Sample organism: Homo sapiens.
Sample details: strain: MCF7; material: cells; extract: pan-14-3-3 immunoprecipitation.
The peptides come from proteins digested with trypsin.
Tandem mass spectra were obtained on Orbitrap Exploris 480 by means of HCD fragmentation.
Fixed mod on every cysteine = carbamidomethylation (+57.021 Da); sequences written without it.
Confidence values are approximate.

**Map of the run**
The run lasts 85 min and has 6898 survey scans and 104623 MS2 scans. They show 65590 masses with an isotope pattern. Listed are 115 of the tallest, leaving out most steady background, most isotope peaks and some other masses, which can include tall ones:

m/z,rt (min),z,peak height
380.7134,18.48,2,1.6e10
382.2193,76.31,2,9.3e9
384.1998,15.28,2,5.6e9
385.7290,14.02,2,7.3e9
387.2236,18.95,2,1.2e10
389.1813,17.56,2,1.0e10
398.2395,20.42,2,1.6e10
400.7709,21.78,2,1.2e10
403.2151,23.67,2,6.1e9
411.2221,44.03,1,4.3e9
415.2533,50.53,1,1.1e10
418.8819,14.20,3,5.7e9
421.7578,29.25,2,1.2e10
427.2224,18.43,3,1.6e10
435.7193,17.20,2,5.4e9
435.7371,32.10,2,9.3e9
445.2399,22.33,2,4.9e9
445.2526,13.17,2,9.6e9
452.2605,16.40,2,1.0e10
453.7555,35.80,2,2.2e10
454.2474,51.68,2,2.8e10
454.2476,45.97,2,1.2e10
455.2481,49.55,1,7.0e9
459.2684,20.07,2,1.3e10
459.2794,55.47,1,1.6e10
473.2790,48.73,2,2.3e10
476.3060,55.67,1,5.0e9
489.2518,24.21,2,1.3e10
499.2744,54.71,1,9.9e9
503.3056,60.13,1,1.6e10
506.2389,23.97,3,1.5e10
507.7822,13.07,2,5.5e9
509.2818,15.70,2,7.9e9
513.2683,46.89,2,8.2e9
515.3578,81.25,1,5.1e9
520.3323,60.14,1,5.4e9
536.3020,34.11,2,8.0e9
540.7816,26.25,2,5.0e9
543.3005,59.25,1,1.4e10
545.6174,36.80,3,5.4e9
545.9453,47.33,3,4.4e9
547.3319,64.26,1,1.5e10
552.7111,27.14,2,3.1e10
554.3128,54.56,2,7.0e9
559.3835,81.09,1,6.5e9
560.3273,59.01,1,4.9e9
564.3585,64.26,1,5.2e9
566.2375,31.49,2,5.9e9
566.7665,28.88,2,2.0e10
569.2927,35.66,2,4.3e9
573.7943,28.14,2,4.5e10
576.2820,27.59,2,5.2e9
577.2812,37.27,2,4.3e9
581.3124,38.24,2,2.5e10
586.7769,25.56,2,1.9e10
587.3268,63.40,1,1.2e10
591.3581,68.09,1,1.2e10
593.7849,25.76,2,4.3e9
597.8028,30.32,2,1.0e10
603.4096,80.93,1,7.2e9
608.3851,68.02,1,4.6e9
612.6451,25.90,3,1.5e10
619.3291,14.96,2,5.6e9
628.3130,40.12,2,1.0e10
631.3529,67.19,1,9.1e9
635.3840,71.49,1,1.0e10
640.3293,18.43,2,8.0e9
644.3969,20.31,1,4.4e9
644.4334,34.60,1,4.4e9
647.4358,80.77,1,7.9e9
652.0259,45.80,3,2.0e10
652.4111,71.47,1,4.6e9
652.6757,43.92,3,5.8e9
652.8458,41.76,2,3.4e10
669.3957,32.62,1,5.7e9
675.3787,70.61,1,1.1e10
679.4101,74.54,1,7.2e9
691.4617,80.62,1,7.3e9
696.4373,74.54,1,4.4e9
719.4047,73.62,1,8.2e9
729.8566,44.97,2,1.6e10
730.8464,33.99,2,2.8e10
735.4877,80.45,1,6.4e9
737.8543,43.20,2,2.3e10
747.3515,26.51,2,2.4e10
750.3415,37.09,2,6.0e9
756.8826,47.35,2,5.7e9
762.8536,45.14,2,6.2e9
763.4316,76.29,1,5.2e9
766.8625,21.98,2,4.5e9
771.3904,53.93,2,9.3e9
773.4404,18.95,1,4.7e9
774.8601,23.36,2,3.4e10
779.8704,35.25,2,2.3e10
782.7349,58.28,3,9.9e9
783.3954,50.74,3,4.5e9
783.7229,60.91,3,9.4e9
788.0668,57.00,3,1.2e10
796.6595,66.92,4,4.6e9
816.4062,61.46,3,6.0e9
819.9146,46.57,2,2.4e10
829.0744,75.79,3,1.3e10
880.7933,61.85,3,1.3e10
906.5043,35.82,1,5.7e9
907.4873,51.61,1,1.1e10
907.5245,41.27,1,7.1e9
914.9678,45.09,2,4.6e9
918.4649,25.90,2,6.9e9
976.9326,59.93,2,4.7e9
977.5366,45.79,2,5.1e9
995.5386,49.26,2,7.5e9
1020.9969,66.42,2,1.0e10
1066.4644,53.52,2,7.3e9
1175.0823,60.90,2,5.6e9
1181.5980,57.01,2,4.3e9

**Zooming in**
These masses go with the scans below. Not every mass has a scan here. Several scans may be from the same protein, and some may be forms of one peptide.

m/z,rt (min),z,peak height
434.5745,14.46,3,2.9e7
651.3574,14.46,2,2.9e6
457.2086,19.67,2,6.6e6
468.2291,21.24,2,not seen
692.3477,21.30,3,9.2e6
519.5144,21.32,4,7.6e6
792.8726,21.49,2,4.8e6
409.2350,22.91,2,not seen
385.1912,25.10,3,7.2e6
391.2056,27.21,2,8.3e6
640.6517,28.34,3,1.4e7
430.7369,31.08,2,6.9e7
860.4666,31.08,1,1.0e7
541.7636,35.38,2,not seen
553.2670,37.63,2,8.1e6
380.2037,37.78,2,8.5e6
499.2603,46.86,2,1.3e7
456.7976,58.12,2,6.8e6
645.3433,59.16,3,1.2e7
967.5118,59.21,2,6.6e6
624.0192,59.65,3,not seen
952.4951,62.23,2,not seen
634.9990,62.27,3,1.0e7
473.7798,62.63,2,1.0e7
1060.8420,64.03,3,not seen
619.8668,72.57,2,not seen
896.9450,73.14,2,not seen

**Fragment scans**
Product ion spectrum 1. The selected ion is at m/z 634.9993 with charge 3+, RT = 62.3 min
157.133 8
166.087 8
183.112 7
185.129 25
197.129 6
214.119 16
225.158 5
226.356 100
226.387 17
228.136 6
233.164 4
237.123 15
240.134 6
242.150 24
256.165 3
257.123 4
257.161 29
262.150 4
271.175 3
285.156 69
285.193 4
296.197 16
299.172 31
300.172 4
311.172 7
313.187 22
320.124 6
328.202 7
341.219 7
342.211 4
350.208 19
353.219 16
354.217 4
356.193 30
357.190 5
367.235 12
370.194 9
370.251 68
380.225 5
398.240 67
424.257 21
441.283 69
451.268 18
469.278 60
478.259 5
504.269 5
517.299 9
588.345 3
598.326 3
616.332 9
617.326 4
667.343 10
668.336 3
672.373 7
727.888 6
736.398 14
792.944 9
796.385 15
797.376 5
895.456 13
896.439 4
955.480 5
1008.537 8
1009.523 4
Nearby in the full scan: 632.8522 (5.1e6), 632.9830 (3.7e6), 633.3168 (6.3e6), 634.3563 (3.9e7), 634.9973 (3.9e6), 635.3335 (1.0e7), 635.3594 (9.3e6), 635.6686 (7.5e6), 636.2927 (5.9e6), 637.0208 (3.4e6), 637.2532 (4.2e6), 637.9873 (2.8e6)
Ranking: {"EKPPGASVELVEYLESR": "strong"}
Source protein: Ubiquitin carboxyl-terminal hydrolase 43 (USP43, Q70EL4)
Ions assigned: y2 at 262.150 | y6 at 796.385 | b7 at 667.343 | b9 at 895.456 | b10 at 1008.537 | b2-18 at 240.134

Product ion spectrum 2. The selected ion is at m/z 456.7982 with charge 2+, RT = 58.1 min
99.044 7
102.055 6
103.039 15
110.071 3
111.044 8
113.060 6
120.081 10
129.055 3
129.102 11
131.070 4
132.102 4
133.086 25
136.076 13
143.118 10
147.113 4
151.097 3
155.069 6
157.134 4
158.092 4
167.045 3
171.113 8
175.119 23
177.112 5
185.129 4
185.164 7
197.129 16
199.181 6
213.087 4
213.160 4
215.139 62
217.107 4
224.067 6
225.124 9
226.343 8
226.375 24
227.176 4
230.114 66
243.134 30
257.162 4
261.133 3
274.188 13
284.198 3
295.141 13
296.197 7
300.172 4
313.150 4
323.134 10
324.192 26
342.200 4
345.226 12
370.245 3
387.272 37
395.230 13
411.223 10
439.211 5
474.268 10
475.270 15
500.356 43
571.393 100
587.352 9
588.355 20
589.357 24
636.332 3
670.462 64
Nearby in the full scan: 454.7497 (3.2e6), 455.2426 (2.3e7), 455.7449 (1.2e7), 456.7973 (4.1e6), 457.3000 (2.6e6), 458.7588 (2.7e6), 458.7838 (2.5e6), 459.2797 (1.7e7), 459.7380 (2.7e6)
Ranking: {"ELVALLVR": "very strong"}
Source protein: Cytochrome P450 1B1 (CYP1B1, Q16678)
Ions assigned: y1 at 175.119 | y2 at 274.188 | y3 at 387.272 | y4 at 500.356 | y5 at 571.393 | y6 at 670.462 | b2 at 243.134 | b3 at 342.200 | y1-17 at 158.092 | y2-17 at 257.162 | y3-17 at 370.245 | b2-18 at 225.124 | b3-18 at 324.192 | b4-18 at 395.230 | a1 at 102.055 | a2 at 215.139 | internal-VA-28 at 143.118 | internal-AL-28 at 157.134 | internal-VA at 171.113 | internal-AL at 185.129 | internal-LV-28 at 185.164 | internal-LL-28 at 199.181 | internal-LV at 213.160 | internal-LL at 227.176 | internal-LVA at 284.198

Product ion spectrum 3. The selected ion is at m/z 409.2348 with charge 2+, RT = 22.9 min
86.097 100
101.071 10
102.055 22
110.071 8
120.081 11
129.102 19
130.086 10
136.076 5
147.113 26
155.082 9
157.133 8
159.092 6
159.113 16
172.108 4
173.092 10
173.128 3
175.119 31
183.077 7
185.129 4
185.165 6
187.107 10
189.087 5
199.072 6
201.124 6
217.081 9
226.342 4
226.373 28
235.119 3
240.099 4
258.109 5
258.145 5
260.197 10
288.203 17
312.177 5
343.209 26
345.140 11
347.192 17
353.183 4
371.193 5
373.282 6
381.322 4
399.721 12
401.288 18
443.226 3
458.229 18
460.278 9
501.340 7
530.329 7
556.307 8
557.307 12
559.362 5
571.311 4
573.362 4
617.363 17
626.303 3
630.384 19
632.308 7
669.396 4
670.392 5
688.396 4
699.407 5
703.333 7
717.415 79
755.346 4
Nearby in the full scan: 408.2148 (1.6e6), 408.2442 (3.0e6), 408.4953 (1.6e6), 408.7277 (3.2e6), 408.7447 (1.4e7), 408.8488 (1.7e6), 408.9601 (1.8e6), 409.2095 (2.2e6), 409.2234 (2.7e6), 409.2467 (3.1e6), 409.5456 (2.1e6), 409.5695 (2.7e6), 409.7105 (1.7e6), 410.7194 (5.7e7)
Ranking: not identified

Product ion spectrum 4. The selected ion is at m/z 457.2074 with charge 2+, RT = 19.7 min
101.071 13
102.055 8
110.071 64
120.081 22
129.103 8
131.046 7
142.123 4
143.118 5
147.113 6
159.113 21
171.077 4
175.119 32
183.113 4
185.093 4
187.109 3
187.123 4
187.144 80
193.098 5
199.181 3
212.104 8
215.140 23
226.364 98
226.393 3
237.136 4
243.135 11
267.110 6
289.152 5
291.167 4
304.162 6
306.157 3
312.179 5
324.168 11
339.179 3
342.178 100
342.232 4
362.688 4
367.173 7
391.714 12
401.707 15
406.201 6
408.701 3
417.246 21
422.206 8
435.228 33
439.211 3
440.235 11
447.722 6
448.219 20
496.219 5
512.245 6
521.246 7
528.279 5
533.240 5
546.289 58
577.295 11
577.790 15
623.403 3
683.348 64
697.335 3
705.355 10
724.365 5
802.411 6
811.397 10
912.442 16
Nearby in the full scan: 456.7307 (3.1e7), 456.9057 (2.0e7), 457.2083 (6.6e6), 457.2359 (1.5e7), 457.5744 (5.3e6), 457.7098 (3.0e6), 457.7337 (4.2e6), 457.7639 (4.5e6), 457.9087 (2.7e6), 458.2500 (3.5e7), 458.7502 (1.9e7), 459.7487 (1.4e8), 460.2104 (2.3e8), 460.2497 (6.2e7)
Ranking: {"ESFQMGSK": "strong"}
Source protein: Ubiquitin carboxyl-terminal hydrolase 43 (USP43, Q70EL4)
Ions assigned: y1 at 147.113 | y3 at 291.167 | y4 at 422.206 | y6 at 697.335 | y1-18 at 129.103 | y5-17 at 533.240 | a1 at 102.055 | immonium Q at 101.071 | immonium F at 120.081
Probably co-isolated: TILETSFHQHR (3+, m/z 456.91): y1 at 175.119 | b2 at 215.140 | y2 at 312.179 | y3 at 440.235 | y4 at 577.295 | y5 at 724.365 | y6 at 811.397 | y7 at 912.442

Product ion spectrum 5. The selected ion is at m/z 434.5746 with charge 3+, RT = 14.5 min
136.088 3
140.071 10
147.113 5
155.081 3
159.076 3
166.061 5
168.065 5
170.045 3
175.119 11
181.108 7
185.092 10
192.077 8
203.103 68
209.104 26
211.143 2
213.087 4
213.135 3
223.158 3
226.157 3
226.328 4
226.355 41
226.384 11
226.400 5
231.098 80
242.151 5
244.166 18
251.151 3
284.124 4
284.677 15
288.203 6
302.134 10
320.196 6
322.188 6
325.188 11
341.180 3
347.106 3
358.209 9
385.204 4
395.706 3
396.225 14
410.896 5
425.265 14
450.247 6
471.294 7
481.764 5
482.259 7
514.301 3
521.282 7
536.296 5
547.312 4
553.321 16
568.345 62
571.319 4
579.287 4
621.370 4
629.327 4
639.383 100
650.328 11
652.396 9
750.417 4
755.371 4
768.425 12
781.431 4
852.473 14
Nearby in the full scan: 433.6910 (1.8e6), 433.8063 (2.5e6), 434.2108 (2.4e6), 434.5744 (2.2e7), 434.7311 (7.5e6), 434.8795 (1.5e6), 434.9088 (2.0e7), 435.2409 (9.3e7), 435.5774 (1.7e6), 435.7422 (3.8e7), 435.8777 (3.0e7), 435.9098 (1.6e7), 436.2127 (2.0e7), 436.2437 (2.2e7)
Ranking: {"AHLQAEVQHLR": "very strong"}
Source protein: Signal-induced proliferation-associated 1-like protein 1 (SIPA1L1, O43166)
Ions assigned: y1 at 175.119 | y2 at 288.203 | y3 at 425.265 | y3^2+ at 213.135 | y4 at 553.321 | y5 at 652.396 | y6 at 781.431 | y7 at 852.473 | y9^2+ at 547.312 | y10^3+ at 410.896 | b2 at 209.104 | b3 at 322.188 | b4 at 450.247 | b5 at 521.282 | b6 at 650.328 | y4-17 at 536.296 | y8-18^2+ at 481.764 | y8-17^2+ at 482.259 | a2 at 181.108

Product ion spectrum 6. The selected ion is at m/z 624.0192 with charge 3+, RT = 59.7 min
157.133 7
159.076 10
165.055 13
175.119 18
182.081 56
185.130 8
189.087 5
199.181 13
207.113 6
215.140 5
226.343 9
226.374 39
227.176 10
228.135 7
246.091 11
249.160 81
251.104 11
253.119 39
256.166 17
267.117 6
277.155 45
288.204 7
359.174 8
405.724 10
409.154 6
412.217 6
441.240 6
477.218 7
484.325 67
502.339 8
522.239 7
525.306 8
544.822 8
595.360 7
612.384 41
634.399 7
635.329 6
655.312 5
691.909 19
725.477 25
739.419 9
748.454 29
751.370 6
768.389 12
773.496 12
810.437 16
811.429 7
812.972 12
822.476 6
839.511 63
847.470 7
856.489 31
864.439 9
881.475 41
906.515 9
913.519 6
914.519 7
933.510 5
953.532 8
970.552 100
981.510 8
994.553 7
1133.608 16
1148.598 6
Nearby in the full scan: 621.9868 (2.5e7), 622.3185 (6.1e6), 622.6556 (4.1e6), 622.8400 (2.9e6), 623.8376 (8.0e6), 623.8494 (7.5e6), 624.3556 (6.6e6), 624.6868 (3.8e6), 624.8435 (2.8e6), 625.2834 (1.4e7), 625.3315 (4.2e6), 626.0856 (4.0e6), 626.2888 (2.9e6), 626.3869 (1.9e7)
Ranking: {"GTSELDRPLQGTLTLLR": "very strong"}
Source protein: Ubiquitin carboxyl-terminal hydrolase 43 (USP43, Q70EL4)
Ions assigned: y1 at 175.119 | y2 at 288.204 | y4 at 502.339 | y7 at 773.496 | y11^2+ at 634.399 | y12^2+ at 691.909 | y13^2+ at 748.454 | y14^2+ at 812.972 | y15^2+ at 856.489 | b2 at 159.076 | y4-18 at 484.325
Probably co-isolated: LYMNLQPVLR (2+, m/z 623.85): b2 at 277.155 | b4 at 522.239 | y5 at 612.384 | y7 at 839.511 | y8 at 970.552 | y9 at 1133.608

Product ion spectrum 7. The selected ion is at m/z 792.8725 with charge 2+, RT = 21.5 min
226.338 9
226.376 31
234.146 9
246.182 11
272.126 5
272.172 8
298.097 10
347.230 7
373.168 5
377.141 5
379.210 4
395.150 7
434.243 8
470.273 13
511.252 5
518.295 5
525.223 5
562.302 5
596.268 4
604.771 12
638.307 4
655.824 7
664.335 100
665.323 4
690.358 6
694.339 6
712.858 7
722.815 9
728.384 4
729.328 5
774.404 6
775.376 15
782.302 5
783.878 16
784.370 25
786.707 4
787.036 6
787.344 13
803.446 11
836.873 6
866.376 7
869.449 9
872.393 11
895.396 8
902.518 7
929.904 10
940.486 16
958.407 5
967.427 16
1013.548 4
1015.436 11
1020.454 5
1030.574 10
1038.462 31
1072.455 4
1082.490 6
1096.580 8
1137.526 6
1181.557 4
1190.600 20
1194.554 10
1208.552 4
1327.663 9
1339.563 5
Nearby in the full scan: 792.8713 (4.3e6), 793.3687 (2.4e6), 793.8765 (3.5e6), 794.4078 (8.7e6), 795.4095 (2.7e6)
Ranking: {"CPHCQVLQQGMVK": "strong"}
Source protein: Ubiquitin carboxyl-terminal hydrolase 43 (USP43, Q70EL4)
Ions assigned: y2 at 246.182 | y4 at 434.243 | y5 at 562.302 | y6 at 690.358 | y7 at 803.446 | y8 at 902.518 | y9 at 1030.574 | y10 at 1190.600 | y11 at 1327.663 | y11^2+ at 664.335 | y12^2+ at 712.858 | b3 at 395.150 | b6 at 782.302 | b7 at 895.396 | b10 at 1208.552 | b10^2+ at 604.771 | b11 at 1339.563 | y9-17 at 1013.548 | y11-17^2+ at 655.824 | b3-18 at 377.141 | prec-18^2+ at 783.878 | prec-17^2+ at 784.370 | internal-HC at 298.097 | internal-HCQV at 525.223

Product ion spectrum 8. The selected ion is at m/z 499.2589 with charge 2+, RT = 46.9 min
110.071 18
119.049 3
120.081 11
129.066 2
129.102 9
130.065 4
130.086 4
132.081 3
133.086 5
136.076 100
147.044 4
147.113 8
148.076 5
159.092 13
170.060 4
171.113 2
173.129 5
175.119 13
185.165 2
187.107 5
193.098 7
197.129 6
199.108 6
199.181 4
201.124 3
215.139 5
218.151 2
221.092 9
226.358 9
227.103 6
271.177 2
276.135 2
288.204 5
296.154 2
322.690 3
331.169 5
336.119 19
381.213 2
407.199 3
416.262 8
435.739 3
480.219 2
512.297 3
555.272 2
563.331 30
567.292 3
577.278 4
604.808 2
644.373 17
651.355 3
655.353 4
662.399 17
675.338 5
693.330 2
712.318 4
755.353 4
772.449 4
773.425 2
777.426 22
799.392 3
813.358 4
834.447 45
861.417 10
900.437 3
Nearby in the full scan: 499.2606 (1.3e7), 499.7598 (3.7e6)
Ranking: {"YGDVFQIR": "very strong"}
Source protein: Cytochrome P450 1B1 (CYP1B1, Q16678)
Ions assigned: y1 at 175.119 | y2 at 288.204 | y3 at 416.262 | y4 at 563.331 | y5 at 662.399 | y6 at 777.426 | y7 at 834.447 | b2 at 221.092 | b3 at 336.119 | y2-17 at 271.177 | a2 at 193.098 | internal-FQ at 276.135 | immonium F at 120.081 | immonium Y at 136.076

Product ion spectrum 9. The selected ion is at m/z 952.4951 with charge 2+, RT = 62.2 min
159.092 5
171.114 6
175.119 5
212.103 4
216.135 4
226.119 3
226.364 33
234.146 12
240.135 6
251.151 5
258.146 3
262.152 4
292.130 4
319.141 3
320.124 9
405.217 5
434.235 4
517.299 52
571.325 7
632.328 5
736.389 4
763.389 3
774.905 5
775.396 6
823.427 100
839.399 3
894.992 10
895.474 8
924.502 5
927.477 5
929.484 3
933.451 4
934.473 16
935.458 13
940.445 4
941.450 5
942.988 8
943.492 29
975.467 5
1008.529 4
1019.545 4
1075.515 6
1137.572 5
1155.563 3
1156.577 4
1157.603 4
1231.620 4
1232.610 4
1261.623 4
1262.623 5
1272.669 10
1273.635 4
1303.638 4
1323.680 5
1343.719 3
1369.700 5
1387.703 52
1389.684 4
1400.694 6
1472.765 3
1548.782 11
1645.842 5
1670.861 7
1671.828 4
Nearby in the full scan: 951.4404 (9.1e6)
Ranking: {"EKPPGASVELVEYLESR isolated at M+1": "moderate"}
Source protein: Ubiquitin carboxyl-terminal hydrolase 43 (USP43, Q70EL4), if the peptide is right
Ions assigned: y1 at 175.119 | y2 at 262.152 | y9 at 1137.572 | y11 at 1323.680 | y14 at 1548.782 | y14^2+ at 774.905 | y15 at 1645.842 | y15^2+ at 823.427 | b2 at 258.146 | b10 at 1008.529 | b2-18 at 240.135 | b4-18 at 434.235 | prec-18^2+ at 942.988 | prec-17^2+ at 943.492 | internal-PGA at 226.119

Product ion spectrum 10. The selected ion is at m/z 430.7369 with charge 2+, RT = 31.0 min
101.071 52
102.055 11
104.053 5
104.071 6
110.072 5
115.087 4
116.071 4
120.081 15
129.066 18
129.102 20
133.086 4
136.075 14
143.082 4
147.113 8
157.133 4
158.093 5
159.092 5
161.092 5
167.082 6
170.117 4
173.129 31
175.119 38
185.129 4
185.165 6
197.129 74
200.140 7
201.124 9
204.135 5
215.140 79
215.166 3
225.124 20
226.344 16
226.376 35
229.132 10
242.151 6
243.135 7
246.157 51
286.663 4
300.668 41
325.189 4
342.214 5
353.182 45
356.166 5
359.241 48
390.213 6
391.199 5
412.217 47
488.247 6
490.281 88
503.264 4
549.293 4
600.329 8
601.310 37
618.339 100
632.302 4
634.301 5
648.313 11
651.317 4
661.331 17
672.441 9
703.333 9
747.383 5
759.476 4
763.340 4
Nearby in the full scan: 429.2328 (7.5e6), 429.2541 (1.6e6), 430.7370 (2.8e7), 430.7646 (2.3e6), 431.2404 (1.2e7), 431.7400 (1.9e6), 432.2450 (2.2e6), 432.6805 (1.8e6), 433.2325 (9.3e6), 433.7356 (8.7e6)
Ranking: {"EIQMLAR": "strong"}
Source protein: ATP-dependent RNA helicase DDX3X (DDX3X, O00571) (or a close relative)
Ions assigned: y1 at 175.119 | y2 at 246.157 | y3 at 359.241 | y4 at 490.281 | y5 at 618.339 | b2 at 243.135 | y1-17 at 158.093 | y2-17 at 229.132 | y3-17 at 342.214 | y5-17 at 601.310 | b2-18 at 225.124 | b3-18 at 353.182 | a1 at 102.055 | a2 at 215.140 | internal-LA-28 at 157.133 | internal-LA at 185.129 | internal-IQ at 242.151 | immonium Q at 101.071 | immonium M at 104.053

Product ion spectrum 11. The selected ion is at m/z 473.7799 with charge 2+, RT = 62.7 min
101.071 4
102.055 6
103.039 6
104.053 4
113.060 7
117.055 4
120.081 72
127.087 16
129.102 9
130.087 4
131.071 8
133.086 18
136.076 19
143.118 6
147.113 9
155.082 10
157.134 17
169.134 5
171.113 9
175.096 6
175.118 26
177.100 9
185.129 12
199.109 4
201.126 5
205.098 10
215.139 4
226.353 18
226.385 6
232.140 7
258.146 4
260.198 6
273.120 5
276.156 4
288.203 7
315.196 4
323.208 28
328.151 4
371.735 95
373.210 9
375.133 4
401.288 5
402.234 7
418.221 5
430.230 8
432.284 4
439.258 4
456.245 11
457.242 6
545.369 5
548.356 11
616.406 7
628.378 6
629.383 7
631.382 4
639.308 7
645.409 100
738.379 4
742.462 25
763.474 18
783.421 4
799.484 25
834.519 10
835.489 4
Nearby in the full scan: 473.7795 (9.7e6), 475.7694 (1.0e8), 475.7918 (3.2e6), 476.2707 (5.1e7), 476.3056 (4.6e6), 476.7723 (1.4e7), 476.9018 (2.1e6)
Ranking: {"FGPPFLIR": "very strong"}
Source protein: Ubiquitin carboxyl-terminal hydrolase 43 (USP43, Q70EL4)
Ions assigned: y1 at 175.118 | y2 at 288.203 | y3 at 401.288 | y4 at 548.356 | y5 at 645.409 | y5^2+ at 323.208 | y6 at 742.462 | y6^2+ at 371.735 | y7 at 799.484 | b2 at 205.098 | y5-17 at 628.378 | a2 at 177.100 | internal-GP-28 at 127.087 | internal-GP at 155.082 | immonium F at 120.081

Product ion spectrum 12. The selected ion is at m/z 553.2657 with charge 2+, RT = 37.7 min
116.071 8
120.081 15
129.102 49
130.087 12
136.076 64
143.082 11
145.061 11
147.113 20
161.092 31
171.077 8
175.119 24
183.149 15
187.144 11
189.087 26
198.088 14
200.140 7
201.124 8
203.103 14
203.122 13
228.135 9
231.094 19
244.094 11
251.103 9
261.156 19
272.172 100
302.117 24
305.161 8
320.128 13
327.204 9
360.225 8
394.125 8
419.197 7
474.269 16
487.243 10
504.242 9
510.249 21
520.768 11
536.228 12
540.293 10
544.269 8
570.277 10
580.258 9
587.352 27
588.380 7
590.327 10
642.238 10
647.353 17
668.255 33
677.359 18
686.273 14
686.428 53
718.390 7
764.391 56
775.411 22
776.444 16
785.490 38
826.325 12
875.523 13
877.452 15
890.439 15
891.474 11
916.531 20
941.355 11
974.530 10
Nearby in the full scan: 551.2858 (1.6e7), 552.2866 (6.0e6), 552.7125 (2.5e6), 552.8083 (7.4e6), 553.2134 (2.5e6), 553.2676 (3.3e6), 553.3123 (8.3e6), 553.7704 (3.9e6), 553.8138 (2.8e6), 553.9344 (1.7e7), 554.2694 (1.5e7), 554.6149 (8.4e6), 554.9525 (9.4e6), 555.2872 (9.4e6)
Ranking: {"GSADGAFLDPR": "very strong"}
Source protein: Cytochrome P450 1B1 (CYP1B1, Q16678)
Ions assigned: y1 at 175.119 | y2 at 272.172 | y5 at 647.353 | y6 at 718.390 | y7 at 775.411 | y8 at 890.439 | b2 at 145.061 | b3-18 at 198.088 | prec-18^2+ at 544.269 | internal-ADG at 244.094 | immonium F at 120.081

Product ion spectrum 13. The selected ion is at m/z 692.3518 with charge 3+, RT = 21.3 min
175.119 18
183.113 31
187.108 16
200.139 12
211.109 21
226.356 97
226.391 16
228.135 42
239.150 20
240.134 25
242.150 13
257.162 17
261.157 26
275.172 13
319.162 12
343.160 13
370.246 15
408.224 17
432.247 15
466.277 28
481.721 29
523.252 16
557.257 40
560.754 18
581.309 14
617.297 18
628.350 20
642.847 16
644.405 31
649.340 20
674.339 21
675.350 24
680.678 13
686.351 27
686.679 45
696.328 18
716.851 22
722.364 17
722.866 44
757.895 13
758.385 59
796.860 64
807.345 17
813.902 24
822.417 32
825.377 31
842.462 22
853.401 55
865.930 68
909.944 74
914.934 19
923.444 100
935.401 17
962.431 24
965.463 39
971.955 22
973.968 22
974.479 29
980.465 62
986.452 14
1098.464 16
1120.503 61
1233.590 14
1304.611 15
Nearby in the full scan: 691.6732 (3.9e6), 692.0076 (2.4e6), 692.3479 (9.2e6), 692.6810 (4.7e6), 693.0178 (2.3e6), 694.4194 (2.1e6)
Ranking: {"KQLLCGAAIGTHEDDKYR": "very strong"}
Source protein: Inosine-5'-monophosphate dehydrogenase 2 (IMPDH2, P12268)
Ions assigned: y1 at 175.119 | y3 at 466.277 | y4 at 581.309 | y5 at 696.328 | y6 at 825.377 | y7 at 962.431 | y7^2+ at 481.721 | y9 at 1120.503 | y9^2+ at 560.754 | y10 at 1233.590 | y10^2+ at 617.297 | y11 at 1304.611 | y13^2+ at 716.851 | y14^2+ at 796.860 | y15^2+ at 853.401 | y16^2+ at 909.944 | y17^2+ at 973.968 | b2 at 257.162 | b3 at 370.246 | b8 at 842.462 | y17-17^2+ at 965.463 | b2-18 at 239.150 | b2-17 at 240.134 | prec-18^3+ at 686.351 | prec-17^3+ at 686.679 | internal-QL at 242.150

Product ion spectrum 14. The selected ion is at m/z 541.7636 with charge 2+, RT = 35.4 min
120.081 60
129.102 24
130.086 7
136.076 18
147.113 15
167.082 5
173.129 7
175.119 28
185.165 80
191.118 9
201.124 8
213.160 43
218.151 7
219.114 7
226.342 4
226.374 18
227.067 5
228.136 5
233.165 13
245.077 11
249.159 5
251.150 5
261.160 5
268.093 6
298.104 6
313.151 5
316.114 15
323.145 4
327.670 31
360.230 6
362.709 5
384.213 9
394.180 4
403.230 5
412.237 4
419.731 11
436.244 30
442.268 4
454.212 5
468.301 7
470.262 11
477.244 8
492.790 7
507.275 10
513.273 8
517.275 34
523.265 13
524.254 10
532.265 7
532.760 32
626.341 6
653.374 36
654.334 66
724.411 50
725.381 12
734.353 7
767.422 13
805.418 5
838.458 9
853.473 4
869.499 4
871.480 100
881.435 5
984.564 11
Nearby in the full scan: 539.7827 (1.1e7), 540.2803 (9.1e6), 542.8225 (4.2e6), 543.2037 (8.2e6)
Ranking: {"EDALHNLDR": "very strong"}
Source protein: Serine/arginine-rich splicing factor 10 (SRSF10, O75494)
Ions assigned: y1 at 175.119 | y3 at 403.230 | y4 at 517.275 | y5 at 654.334 | y5^2+ at 327.670 | y6 at 767.422 | y6^2+ at 384.213 | y7 at 838.458 | y7^2+ at 419.731 | y8^2+ at 477.244 | b2 at 245.077 | b3 at 316.114 | b2-18 at 227.067 | b3-18 at 298.104 | prec-18^2+ at 532.760

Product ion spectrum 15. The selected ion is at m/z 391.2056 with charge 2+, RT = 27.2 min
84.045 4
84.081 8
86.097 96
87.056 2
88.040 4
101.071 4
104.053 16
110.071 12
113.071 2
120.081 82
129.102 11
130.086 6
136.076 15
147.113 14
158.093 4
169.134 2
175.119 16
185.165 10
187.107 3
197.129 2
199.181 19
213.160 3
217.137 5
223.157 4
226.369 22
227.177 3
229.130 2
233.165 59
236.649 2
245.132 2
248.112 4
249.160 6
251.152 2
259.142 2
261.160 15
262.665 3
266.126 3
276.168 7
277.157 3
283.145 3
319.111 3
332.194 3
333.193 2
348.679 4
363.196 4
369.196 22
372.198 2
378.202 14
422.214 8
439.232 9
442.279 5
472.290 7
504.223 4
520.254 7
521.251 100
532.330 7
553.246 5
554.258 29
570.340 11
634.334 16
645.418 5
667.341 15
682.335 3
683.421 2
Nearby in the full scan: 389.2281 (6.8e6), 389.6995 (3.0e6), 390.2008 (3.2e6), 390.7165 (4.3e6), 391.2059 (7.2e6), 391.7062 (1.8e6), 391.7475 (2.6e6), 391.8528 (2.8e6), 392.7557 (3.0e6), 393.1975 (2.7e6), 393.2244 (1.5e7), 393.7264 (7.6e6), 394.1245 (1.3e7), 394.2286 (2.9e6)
Ranking: {"FLMGSAR": "strong"}
Source protein: Transmembrane and coiled-coil domain-containing protein 3 (TMCO3, Q6UWJ1)
Ions assigned: y1 at 175.119 | y3 at 333.193 | y5 at 521.251 | y6 at 634.334 | b2 at 261.160 | y1-17 at 158.093 | y2-17 at 229.130 | y4-18 at 372.198 | y5-17 at 504.223 | a2 at 233.165 | internal-LM-28 at 217.137 | internal-LM at 245.132 | immonium L/I at 86.097 | immonium M at 104.053 | immonium F at 120.081

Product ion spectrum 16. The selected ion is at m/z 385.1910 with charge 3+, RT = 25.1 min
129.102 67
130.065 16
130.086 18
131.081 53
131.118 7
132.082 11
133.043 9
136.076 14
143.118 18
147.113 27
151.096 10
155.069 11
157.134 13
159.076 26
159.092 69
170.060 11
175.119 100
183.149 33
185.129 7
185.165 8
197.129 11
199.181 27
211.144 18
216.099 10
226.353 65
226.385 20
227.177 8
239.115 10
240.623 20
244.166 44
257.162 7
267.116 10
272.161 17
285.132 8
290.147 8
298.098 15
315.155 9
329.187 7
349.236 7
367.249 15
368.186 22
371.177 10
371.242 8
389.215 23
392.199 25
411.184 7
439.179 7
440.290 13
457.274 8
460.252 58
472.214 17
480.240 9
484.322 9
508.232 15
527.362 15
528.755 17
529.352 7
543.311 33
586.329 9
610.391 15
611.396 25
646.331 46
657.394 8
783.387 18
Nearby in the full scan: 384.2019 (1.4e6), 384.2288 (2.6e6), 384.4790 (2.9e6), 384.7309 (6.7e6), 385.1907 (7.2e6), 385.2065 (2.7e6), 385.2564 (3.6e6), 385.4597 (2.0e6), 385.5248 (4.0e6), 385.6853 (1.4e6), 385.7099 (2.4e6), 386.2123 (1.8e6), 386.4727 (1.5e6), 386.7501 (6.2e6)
Ranking: {"PLCHWAVDR": "very strong"}
Source protein: Ubiquitin carboxyl-terminal hydrolase 43 (USP43, Q70EL4)
Ions assigned: y1 at 175.119 | y2 at 290.147 | y3 at 389.215 | y4 at 460.252 | y5 at 646.331 | y6 at 783.387 | y6^2+ at 392.199 | y7^2+ at 472.214 | y8^2+ at 528.755 | b2 at 211.144 | b3 at 371.177 | b4 at 508.232 | y5-17^2+ at 315.155 | a2 at 183.149 | a4 at 480.240 | internal-LCH at 411.184 | immonium C(cam) at 133.043 | immonium W at 159.092

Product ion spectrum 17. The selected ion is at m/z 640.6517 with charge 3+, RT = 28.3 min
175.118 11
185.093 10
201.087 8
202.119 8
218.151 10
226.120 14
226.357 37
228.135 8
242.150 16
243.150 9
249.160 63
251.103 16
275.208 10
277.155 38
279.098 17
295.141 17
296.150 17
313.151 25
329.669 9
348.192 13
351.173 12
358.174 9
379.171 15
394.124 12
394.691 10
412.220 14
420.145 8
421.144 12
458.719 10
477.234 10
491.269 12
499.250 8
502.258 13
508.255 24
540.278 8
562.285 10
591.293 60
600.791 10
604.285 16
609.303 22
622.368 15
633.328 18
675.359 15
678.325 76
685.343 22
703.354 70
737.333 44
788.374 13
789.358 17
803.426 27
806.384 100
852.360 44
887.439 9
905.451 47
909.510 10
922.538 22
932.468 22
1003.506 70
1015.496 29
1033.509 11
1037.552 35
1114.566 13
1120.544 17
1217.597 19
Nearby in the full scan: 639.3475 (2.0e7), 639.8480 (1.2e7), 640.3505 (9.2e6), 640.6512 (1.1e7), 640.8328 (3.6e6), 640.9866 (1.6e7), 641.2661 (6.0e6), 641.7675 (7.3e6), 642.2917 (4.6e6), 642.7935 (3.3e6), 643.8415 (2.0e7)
Ranking: {"GPHSPQVPSQVQSPMTSR": "very strong"}
Source protein: Signal-induced proliferation-associated 1-like protein 1 (SIPA1L1, O43166)
Ions assigned: y1 at 175.118 | y5 at 591.293 | y5^2+ at 296.150 | y6 at 678.325 | y7 at 806.384 | y8 at 905.451 | y9 at 1033.509 | y10 at 1120.544 | y11 at 1217.597 | y11^2+ at 609.303 | b4 at 379.171 | b6 at 604.285 | b7 at 703.354 | b9 at 887.439 | b10 at 1015.496 | b10^2+ at 508.255 | b11 at 1114.566 | y7-18 at 788.374 | y7-17 at 789.358 | y7-18^2+ at 394.691 | y11-17^2+ at 600.791 | b7-18 at 685.343 | b10-18^2+ at 499.250 | a7 at 675.359 | internal-SP at 185.093 | internal-PQ at 226.120 | internal-QV at 228.135 | internal-SPQ-18 at 295.141 | internal-SPQ at 313.151 | internal-SPQV at 412.220 | internal-PSQVQ at 540.278
Probably co-isolated: YLAEVAAGDDKK (2+, m/z 640.33): y2 at 275.208 | b2 at 277.155 | b3 at 348.192 | b4 at 477.234 | y5 at 562.285 | y8 at 803.426 | y9 at 932.468 | y10 at 1003.506

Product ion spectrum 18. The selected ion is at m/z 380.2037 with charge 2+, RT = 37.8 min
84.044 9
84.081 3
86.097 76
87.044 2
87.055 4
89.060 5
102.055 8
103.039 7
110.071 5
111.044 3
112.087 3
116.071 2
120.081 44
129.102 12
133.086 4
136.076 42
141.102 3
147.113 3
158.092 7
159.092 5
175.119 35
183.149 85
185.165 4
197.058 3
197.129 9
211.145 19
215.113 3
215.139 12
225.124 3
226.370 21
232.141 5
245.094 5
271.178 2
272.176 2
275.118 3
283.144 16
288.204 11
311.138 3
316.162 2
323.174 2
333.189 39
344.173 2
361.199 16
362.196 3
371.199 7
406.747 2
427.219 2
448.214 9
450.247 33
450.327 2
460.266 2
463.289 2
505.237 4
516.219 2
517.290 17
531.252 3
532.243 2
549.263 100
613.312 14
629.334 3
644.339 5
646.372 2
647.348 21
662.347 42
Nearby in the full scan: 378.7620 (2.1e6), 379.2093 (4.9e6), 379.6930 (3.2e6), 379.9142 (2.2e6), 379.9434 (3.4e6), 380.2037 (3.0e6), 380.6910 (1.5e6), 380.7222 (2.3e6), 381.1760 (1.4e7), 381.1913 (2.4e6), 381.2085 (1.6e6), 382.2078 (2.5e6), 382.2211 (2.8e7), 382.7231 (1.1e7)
Ranking: {"PITDTGR": "very strong"}
Source protein: Inosine-5'-monophosphate dehydrogenase 2 (IMPDH2, P12268)
Ions assigned: y1 at 175.119 | y2 at 232.141 | y3 at 333.189 | y4 at 448.214 | y5 at 549.263 | y6 at 662.347 | b2 at 211.145 | b4 at 427.219 | y1-17 at 158.092 | y2-17 at 215.113 | y3-17 at 316.162 | y5-18 at 531.252 | y6-18 at 644.339 | a2 at 183.149 | prec-18^2+ at 371.199 | internal-IT-18 at 197.129 | internal-IT at 215.139 | immonium L/I at 86.097 | immonium R-17 at 112.087

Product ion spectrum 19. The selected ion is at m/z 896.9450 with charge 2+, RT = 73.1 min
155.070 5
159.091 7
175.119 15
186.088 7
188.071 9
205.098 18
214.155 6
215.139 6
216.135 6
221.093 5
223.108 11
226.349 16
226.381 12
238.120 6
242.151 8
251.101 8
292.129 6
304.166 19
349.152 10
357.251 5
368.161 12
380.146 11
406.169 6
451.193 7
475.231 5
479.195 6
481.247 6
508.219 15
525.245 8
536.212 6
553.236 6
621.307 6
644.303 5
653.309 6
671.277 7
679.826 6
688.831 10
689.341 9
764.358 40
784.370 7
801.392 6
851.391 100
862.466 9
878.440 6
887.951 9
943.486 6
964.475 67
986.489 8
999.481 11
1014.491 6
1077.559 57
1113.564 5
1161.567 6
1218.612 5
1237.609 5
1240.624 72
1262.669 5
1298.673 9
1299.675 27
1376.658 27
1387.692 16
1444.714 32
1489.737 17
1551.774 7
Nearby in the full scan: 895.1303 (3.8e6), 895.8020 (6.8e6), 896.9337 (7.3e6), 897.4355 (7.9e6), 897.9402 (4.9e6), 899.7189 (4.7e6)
Ranking: {"SKPYPGAELSSMGAIVW": "moderate"}
Source protein: Signal-induced proliferation-associated 1-like protein 1 (SIPA1L1, O43166), if the peptide is right
Ions assigned: y1 at 205.098 | y2 at 304.166 | b2 at 216.135 | b9 at 943.486 | b13^2+ at 653.309 | b14 at 1376.658 | b14^2+ at 688.831 | b15 at 1489.737 | b13-18^2+ at 644.303 | b14-18^2+ at 679.826 | prec-18^2+ at 887.951 | immonium W at 159.091

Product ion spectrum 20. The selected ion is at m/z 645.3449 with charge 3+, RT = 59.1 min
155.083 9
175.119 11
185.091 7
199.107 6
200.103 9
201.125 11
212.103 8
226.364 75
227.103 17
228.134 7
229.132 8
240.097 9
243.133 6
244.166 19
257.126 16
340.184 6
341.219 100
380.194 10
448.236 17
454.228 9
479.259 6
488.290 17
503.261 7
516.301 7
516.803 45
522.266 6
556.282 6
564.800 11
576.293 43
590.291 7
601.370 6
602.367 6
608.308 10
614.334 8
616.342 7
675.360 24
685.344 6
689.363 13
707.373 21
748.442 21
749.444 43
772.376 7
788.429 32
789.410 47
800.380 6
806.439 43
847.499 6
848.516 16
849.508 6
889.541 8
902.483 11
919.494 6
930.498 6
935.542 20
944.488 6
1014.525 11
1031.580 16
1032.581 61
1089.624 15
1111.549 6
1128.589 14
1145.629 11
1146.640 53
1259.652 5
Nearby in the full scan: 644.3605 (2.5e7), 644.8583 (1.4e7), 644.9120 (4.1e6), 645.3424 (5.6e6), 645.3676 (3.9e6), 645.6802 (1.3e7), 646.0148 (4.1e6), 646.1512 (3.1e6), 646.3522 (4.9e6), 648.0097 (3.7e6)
Ranking: {"EVLEHVVPELNVQCLR": "very strong"}
Source protein: Signal-induced proliferation-associated 1-like protein 1 (SIPA1L1, O43166)
Ions assigned: y1 at 175.119 | y3 at 448.236 | y4 at 576.293 | y5 at 675.360 | y6 at 789.410 | y7 at 902.483 | y9 at 1128.589 | y9^2+ at 564.800 | y10^2+ at 614.334 | b5 at 608.308 | b6 at 707.373 | b7 at 806.439 | b10 at 1145.629 | b11 at 1259.652 | y6-17 at 772.376 | y9-17 at 1111.549 | y9-17^2+ at 556.282 | b5-18 at 590.291 | b6-18 at 689.363 | b7-18 at 788.429 | b9-18 at 1014.525 | a2 at 201.125 | internal-LEH at 380.194 | internal-PELN at 454.228

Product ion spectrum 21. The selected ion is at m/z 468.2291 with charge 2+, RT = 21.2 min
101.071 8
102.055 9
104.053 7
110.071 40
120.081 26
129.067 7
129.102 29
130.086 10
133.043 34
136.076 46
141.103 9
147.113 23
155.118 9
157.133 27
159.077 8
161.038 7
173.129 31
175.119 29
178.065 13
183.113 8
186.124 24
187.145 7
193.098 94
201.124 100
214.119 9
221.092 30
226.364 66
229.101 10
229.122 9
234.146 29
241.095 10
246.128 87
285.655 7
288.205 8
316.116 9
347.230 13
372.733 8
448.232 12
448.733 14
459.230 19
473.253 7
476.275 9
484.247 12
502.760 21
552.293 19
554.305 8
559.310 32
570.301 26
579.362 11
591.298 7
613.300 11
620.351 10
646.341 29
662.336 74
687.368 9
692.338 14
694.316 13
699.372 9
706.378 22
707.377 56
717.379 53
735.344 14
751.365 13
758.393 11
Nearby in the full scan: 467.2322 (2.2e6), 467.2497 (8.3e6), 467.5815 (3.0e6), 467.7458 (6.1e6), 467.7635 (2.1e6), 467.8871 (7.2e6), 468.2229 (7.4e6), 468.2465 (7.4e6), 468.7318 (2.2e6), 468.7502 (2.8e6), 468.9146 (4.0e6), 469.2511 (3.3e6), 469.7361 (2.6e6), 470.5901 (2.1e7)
Ranking: {"CIGEELSK": "very strong"}
Source protein: Cytochrome P450 1B1 (CYP1B1, Q16678)
Ions assigned: y1 at 147.113 | y2 at 234.146 | y3 at 347.230 | y4 at 476.275 | y6 at 662.336 | y1-18 at 129.102 | y1-17 at 130.086 | y7-17 at 758.393 | a1 at 133.043 | a2 at 246.128 | prec-18^2+ at 459.230 | internal-GEE at 316.116 | immonium E at 102.055

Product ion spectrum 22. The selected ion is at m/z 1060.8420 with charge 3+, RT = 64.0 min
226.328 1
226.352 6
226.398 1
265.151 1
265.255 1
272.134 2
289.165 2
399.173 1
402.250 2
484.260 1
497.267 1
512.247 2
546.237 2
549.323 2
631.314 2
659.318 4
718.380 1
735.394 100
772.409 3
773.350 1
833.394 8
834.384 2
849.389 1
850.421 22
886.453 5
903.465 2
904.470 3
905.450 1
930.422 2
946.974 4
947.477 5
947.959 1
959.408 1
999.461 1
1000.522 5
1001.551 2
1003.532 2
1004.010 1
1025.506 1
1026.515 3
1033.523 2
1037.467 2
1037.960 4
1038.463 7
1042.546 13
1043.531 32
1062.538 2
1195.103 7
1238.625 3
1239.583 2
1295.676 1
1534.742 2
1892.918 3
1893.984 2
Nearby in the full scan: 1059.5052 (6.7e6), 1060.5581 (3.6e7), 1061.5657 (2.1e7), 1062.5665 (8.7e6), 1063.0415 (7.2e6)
Ranking: {"TSENCLSPSAQLPLGQSFVQSHFQAQYR": "weak"}
Source protein: Ubiquitin carboxyl-terminal hydrolase 43 (USP43, Q70EL4), if the peptide is right
Ions assigned: y16 at 1892.918 | y16^2+ at 946.974 | y17^2+ at 1003.532 | y21^2+ at 1195.103 | y22^2+ at 1238.625 | y14-17^2+ at 833.394 | y16^2+ M+1 at 947.477

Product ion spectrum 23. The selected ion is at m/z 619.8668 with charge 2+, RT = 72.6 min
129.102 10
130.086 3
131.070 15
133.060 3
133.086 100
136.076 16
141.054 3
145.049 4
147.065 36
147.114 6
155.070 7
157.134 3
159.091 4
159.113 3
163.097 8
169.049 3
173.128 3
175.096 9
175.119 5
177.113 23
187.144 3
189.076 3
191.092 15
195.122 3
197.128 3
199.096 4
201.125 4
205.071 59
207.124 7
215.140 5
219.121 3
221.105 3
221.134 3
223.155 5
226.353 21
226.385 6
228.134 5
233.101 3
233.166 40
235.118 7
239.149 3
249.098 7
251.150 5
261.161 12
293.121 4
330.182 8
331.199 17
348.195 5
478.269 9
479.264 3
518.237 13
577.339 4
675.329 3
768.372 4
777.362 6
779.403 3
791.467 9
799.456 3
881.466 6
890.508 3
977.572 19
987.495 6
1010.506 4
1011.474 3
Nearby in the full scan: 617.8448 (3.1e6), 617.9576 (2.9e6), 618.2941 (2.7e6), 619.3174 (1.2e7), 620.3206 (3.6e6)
Ranking: {"FLSVTLVFPSK isolated at M+1": "very strong"}
Source protein: Ubiquitin carboxyl-terminal hydrolase 43 (USP43, Q70EL4)
Ions assigned: y1 at 147.114 | y3 at 331.199 | y4 at 478.269 | y5 at 577.339 | y7 at 791.467 | y9 at 977.572 | b2 at 261.161 | b3 at 348.195 | y1-18 at 129.102 | y1-17 at 130.086 | b3-18 at 330.182 | a2 at 233.166

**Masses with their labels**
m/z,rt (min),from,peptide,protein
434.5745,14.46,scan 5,AHLQAEVQHLR,SIPA1L1
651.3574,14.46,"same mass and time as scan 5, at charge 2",AHLQAEVQHLR,SIPA1L1
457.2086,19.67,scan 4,ESFQMGSK,USP43
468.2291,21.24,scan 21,CIGEELSK,CYP1B1
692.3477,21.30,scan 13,KQLLCGAAIGTHEDDKYR,IMPDH2
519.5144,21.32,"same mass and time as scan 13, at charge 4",KQLLCGAAIGTHEDDKYR,IMPDH2
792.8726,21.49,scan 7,CPHCQVLQQGMVK,USP43
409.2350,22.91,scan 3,not assigned,-
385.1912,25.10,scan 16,PLCHWAVDR,USP43
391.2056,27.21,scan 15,FLMGSAR,TMCO3
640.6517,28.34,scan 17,GPHSPQVPSQVQSPMTSR,SIPA1L1
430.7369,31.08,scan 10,EIQMLAR,DDX3X (or a close relative)
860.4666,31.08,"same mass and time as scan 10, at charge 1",EIQMLAR,DDX3X (or a close relative)
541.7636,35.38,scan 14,EDALHNLDR,SRSF10
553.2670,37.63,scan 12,GSADGAFLDPR,CYP1B1
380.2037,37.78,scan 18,PITDTGR,IMPDH2
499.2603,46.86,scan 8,YGDVFQIR,CYP1B1
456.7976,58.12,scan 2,ELVALLVR,CYP1B1
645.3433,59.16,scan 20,EVLEHVVPELNVQCLR,SIPA1L1
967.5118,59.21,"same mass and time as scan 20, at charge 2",EVLEHVVPELNVQCLR,SIPA1L1
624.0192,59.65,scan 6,GTSELDRPLQGTLTLLR,USP43
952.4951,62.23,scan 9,EKPPGASVELVEYLESR isolated at M+1 (uncertain),"USP43, if the peptide is right"
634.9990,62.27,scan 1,EKPPGASVELVEYLESR,USP43
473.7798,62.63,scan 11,FGPPFLIR,USP43
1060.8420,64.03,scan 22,TSENCLSPSAQLPLGQSFVQSHFQAQYR (uncertain),"USP43, if the peptide is right"
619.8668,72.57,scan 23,FLSVTLVFPSK isolated at M+1,USP43
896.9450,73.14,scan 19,SKPYPGAELSSMGAIVW (uncertain),"SIPA1L1, if the peptide is right"

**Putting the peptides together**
- Scans 1, 4, 6, 7, 11, 16 and 23: 7 peptides of Ubiquitin carboxyl-terminal hydrolase 43 (USP43, Q70EL4). These scans cover residues 279-289, 415-422, 478-486, 563-575, 823-839, 957-964 and 984-1000 of its 1123 residues. Scans 9 and 22 may belong here too.
- Scans 2, 8, 12 and 21: 4 peptides of Cytochrome P450 1B1 (CYP1B1, Q16678). These scans cover residues 81-88, 176-194 and 470-477 of its 543 residues.
- Scans 5, 17 and 20: 3 peptides of Signal-induced proliferation-associated 1-like protein 1 (SIPA1L1, O43166). These scans cover residues 572-587, 1075-1092 and 1763-1773 of its 1804 residues. Scan 19 may belong here too.
- Scans 13 and 18: 2 peptides of Inosine-5'-monophosphate dehydrogenase 2 (IMPDH2, P12268). These scans cover residues 143-149 and 242-259 of its 514 residues.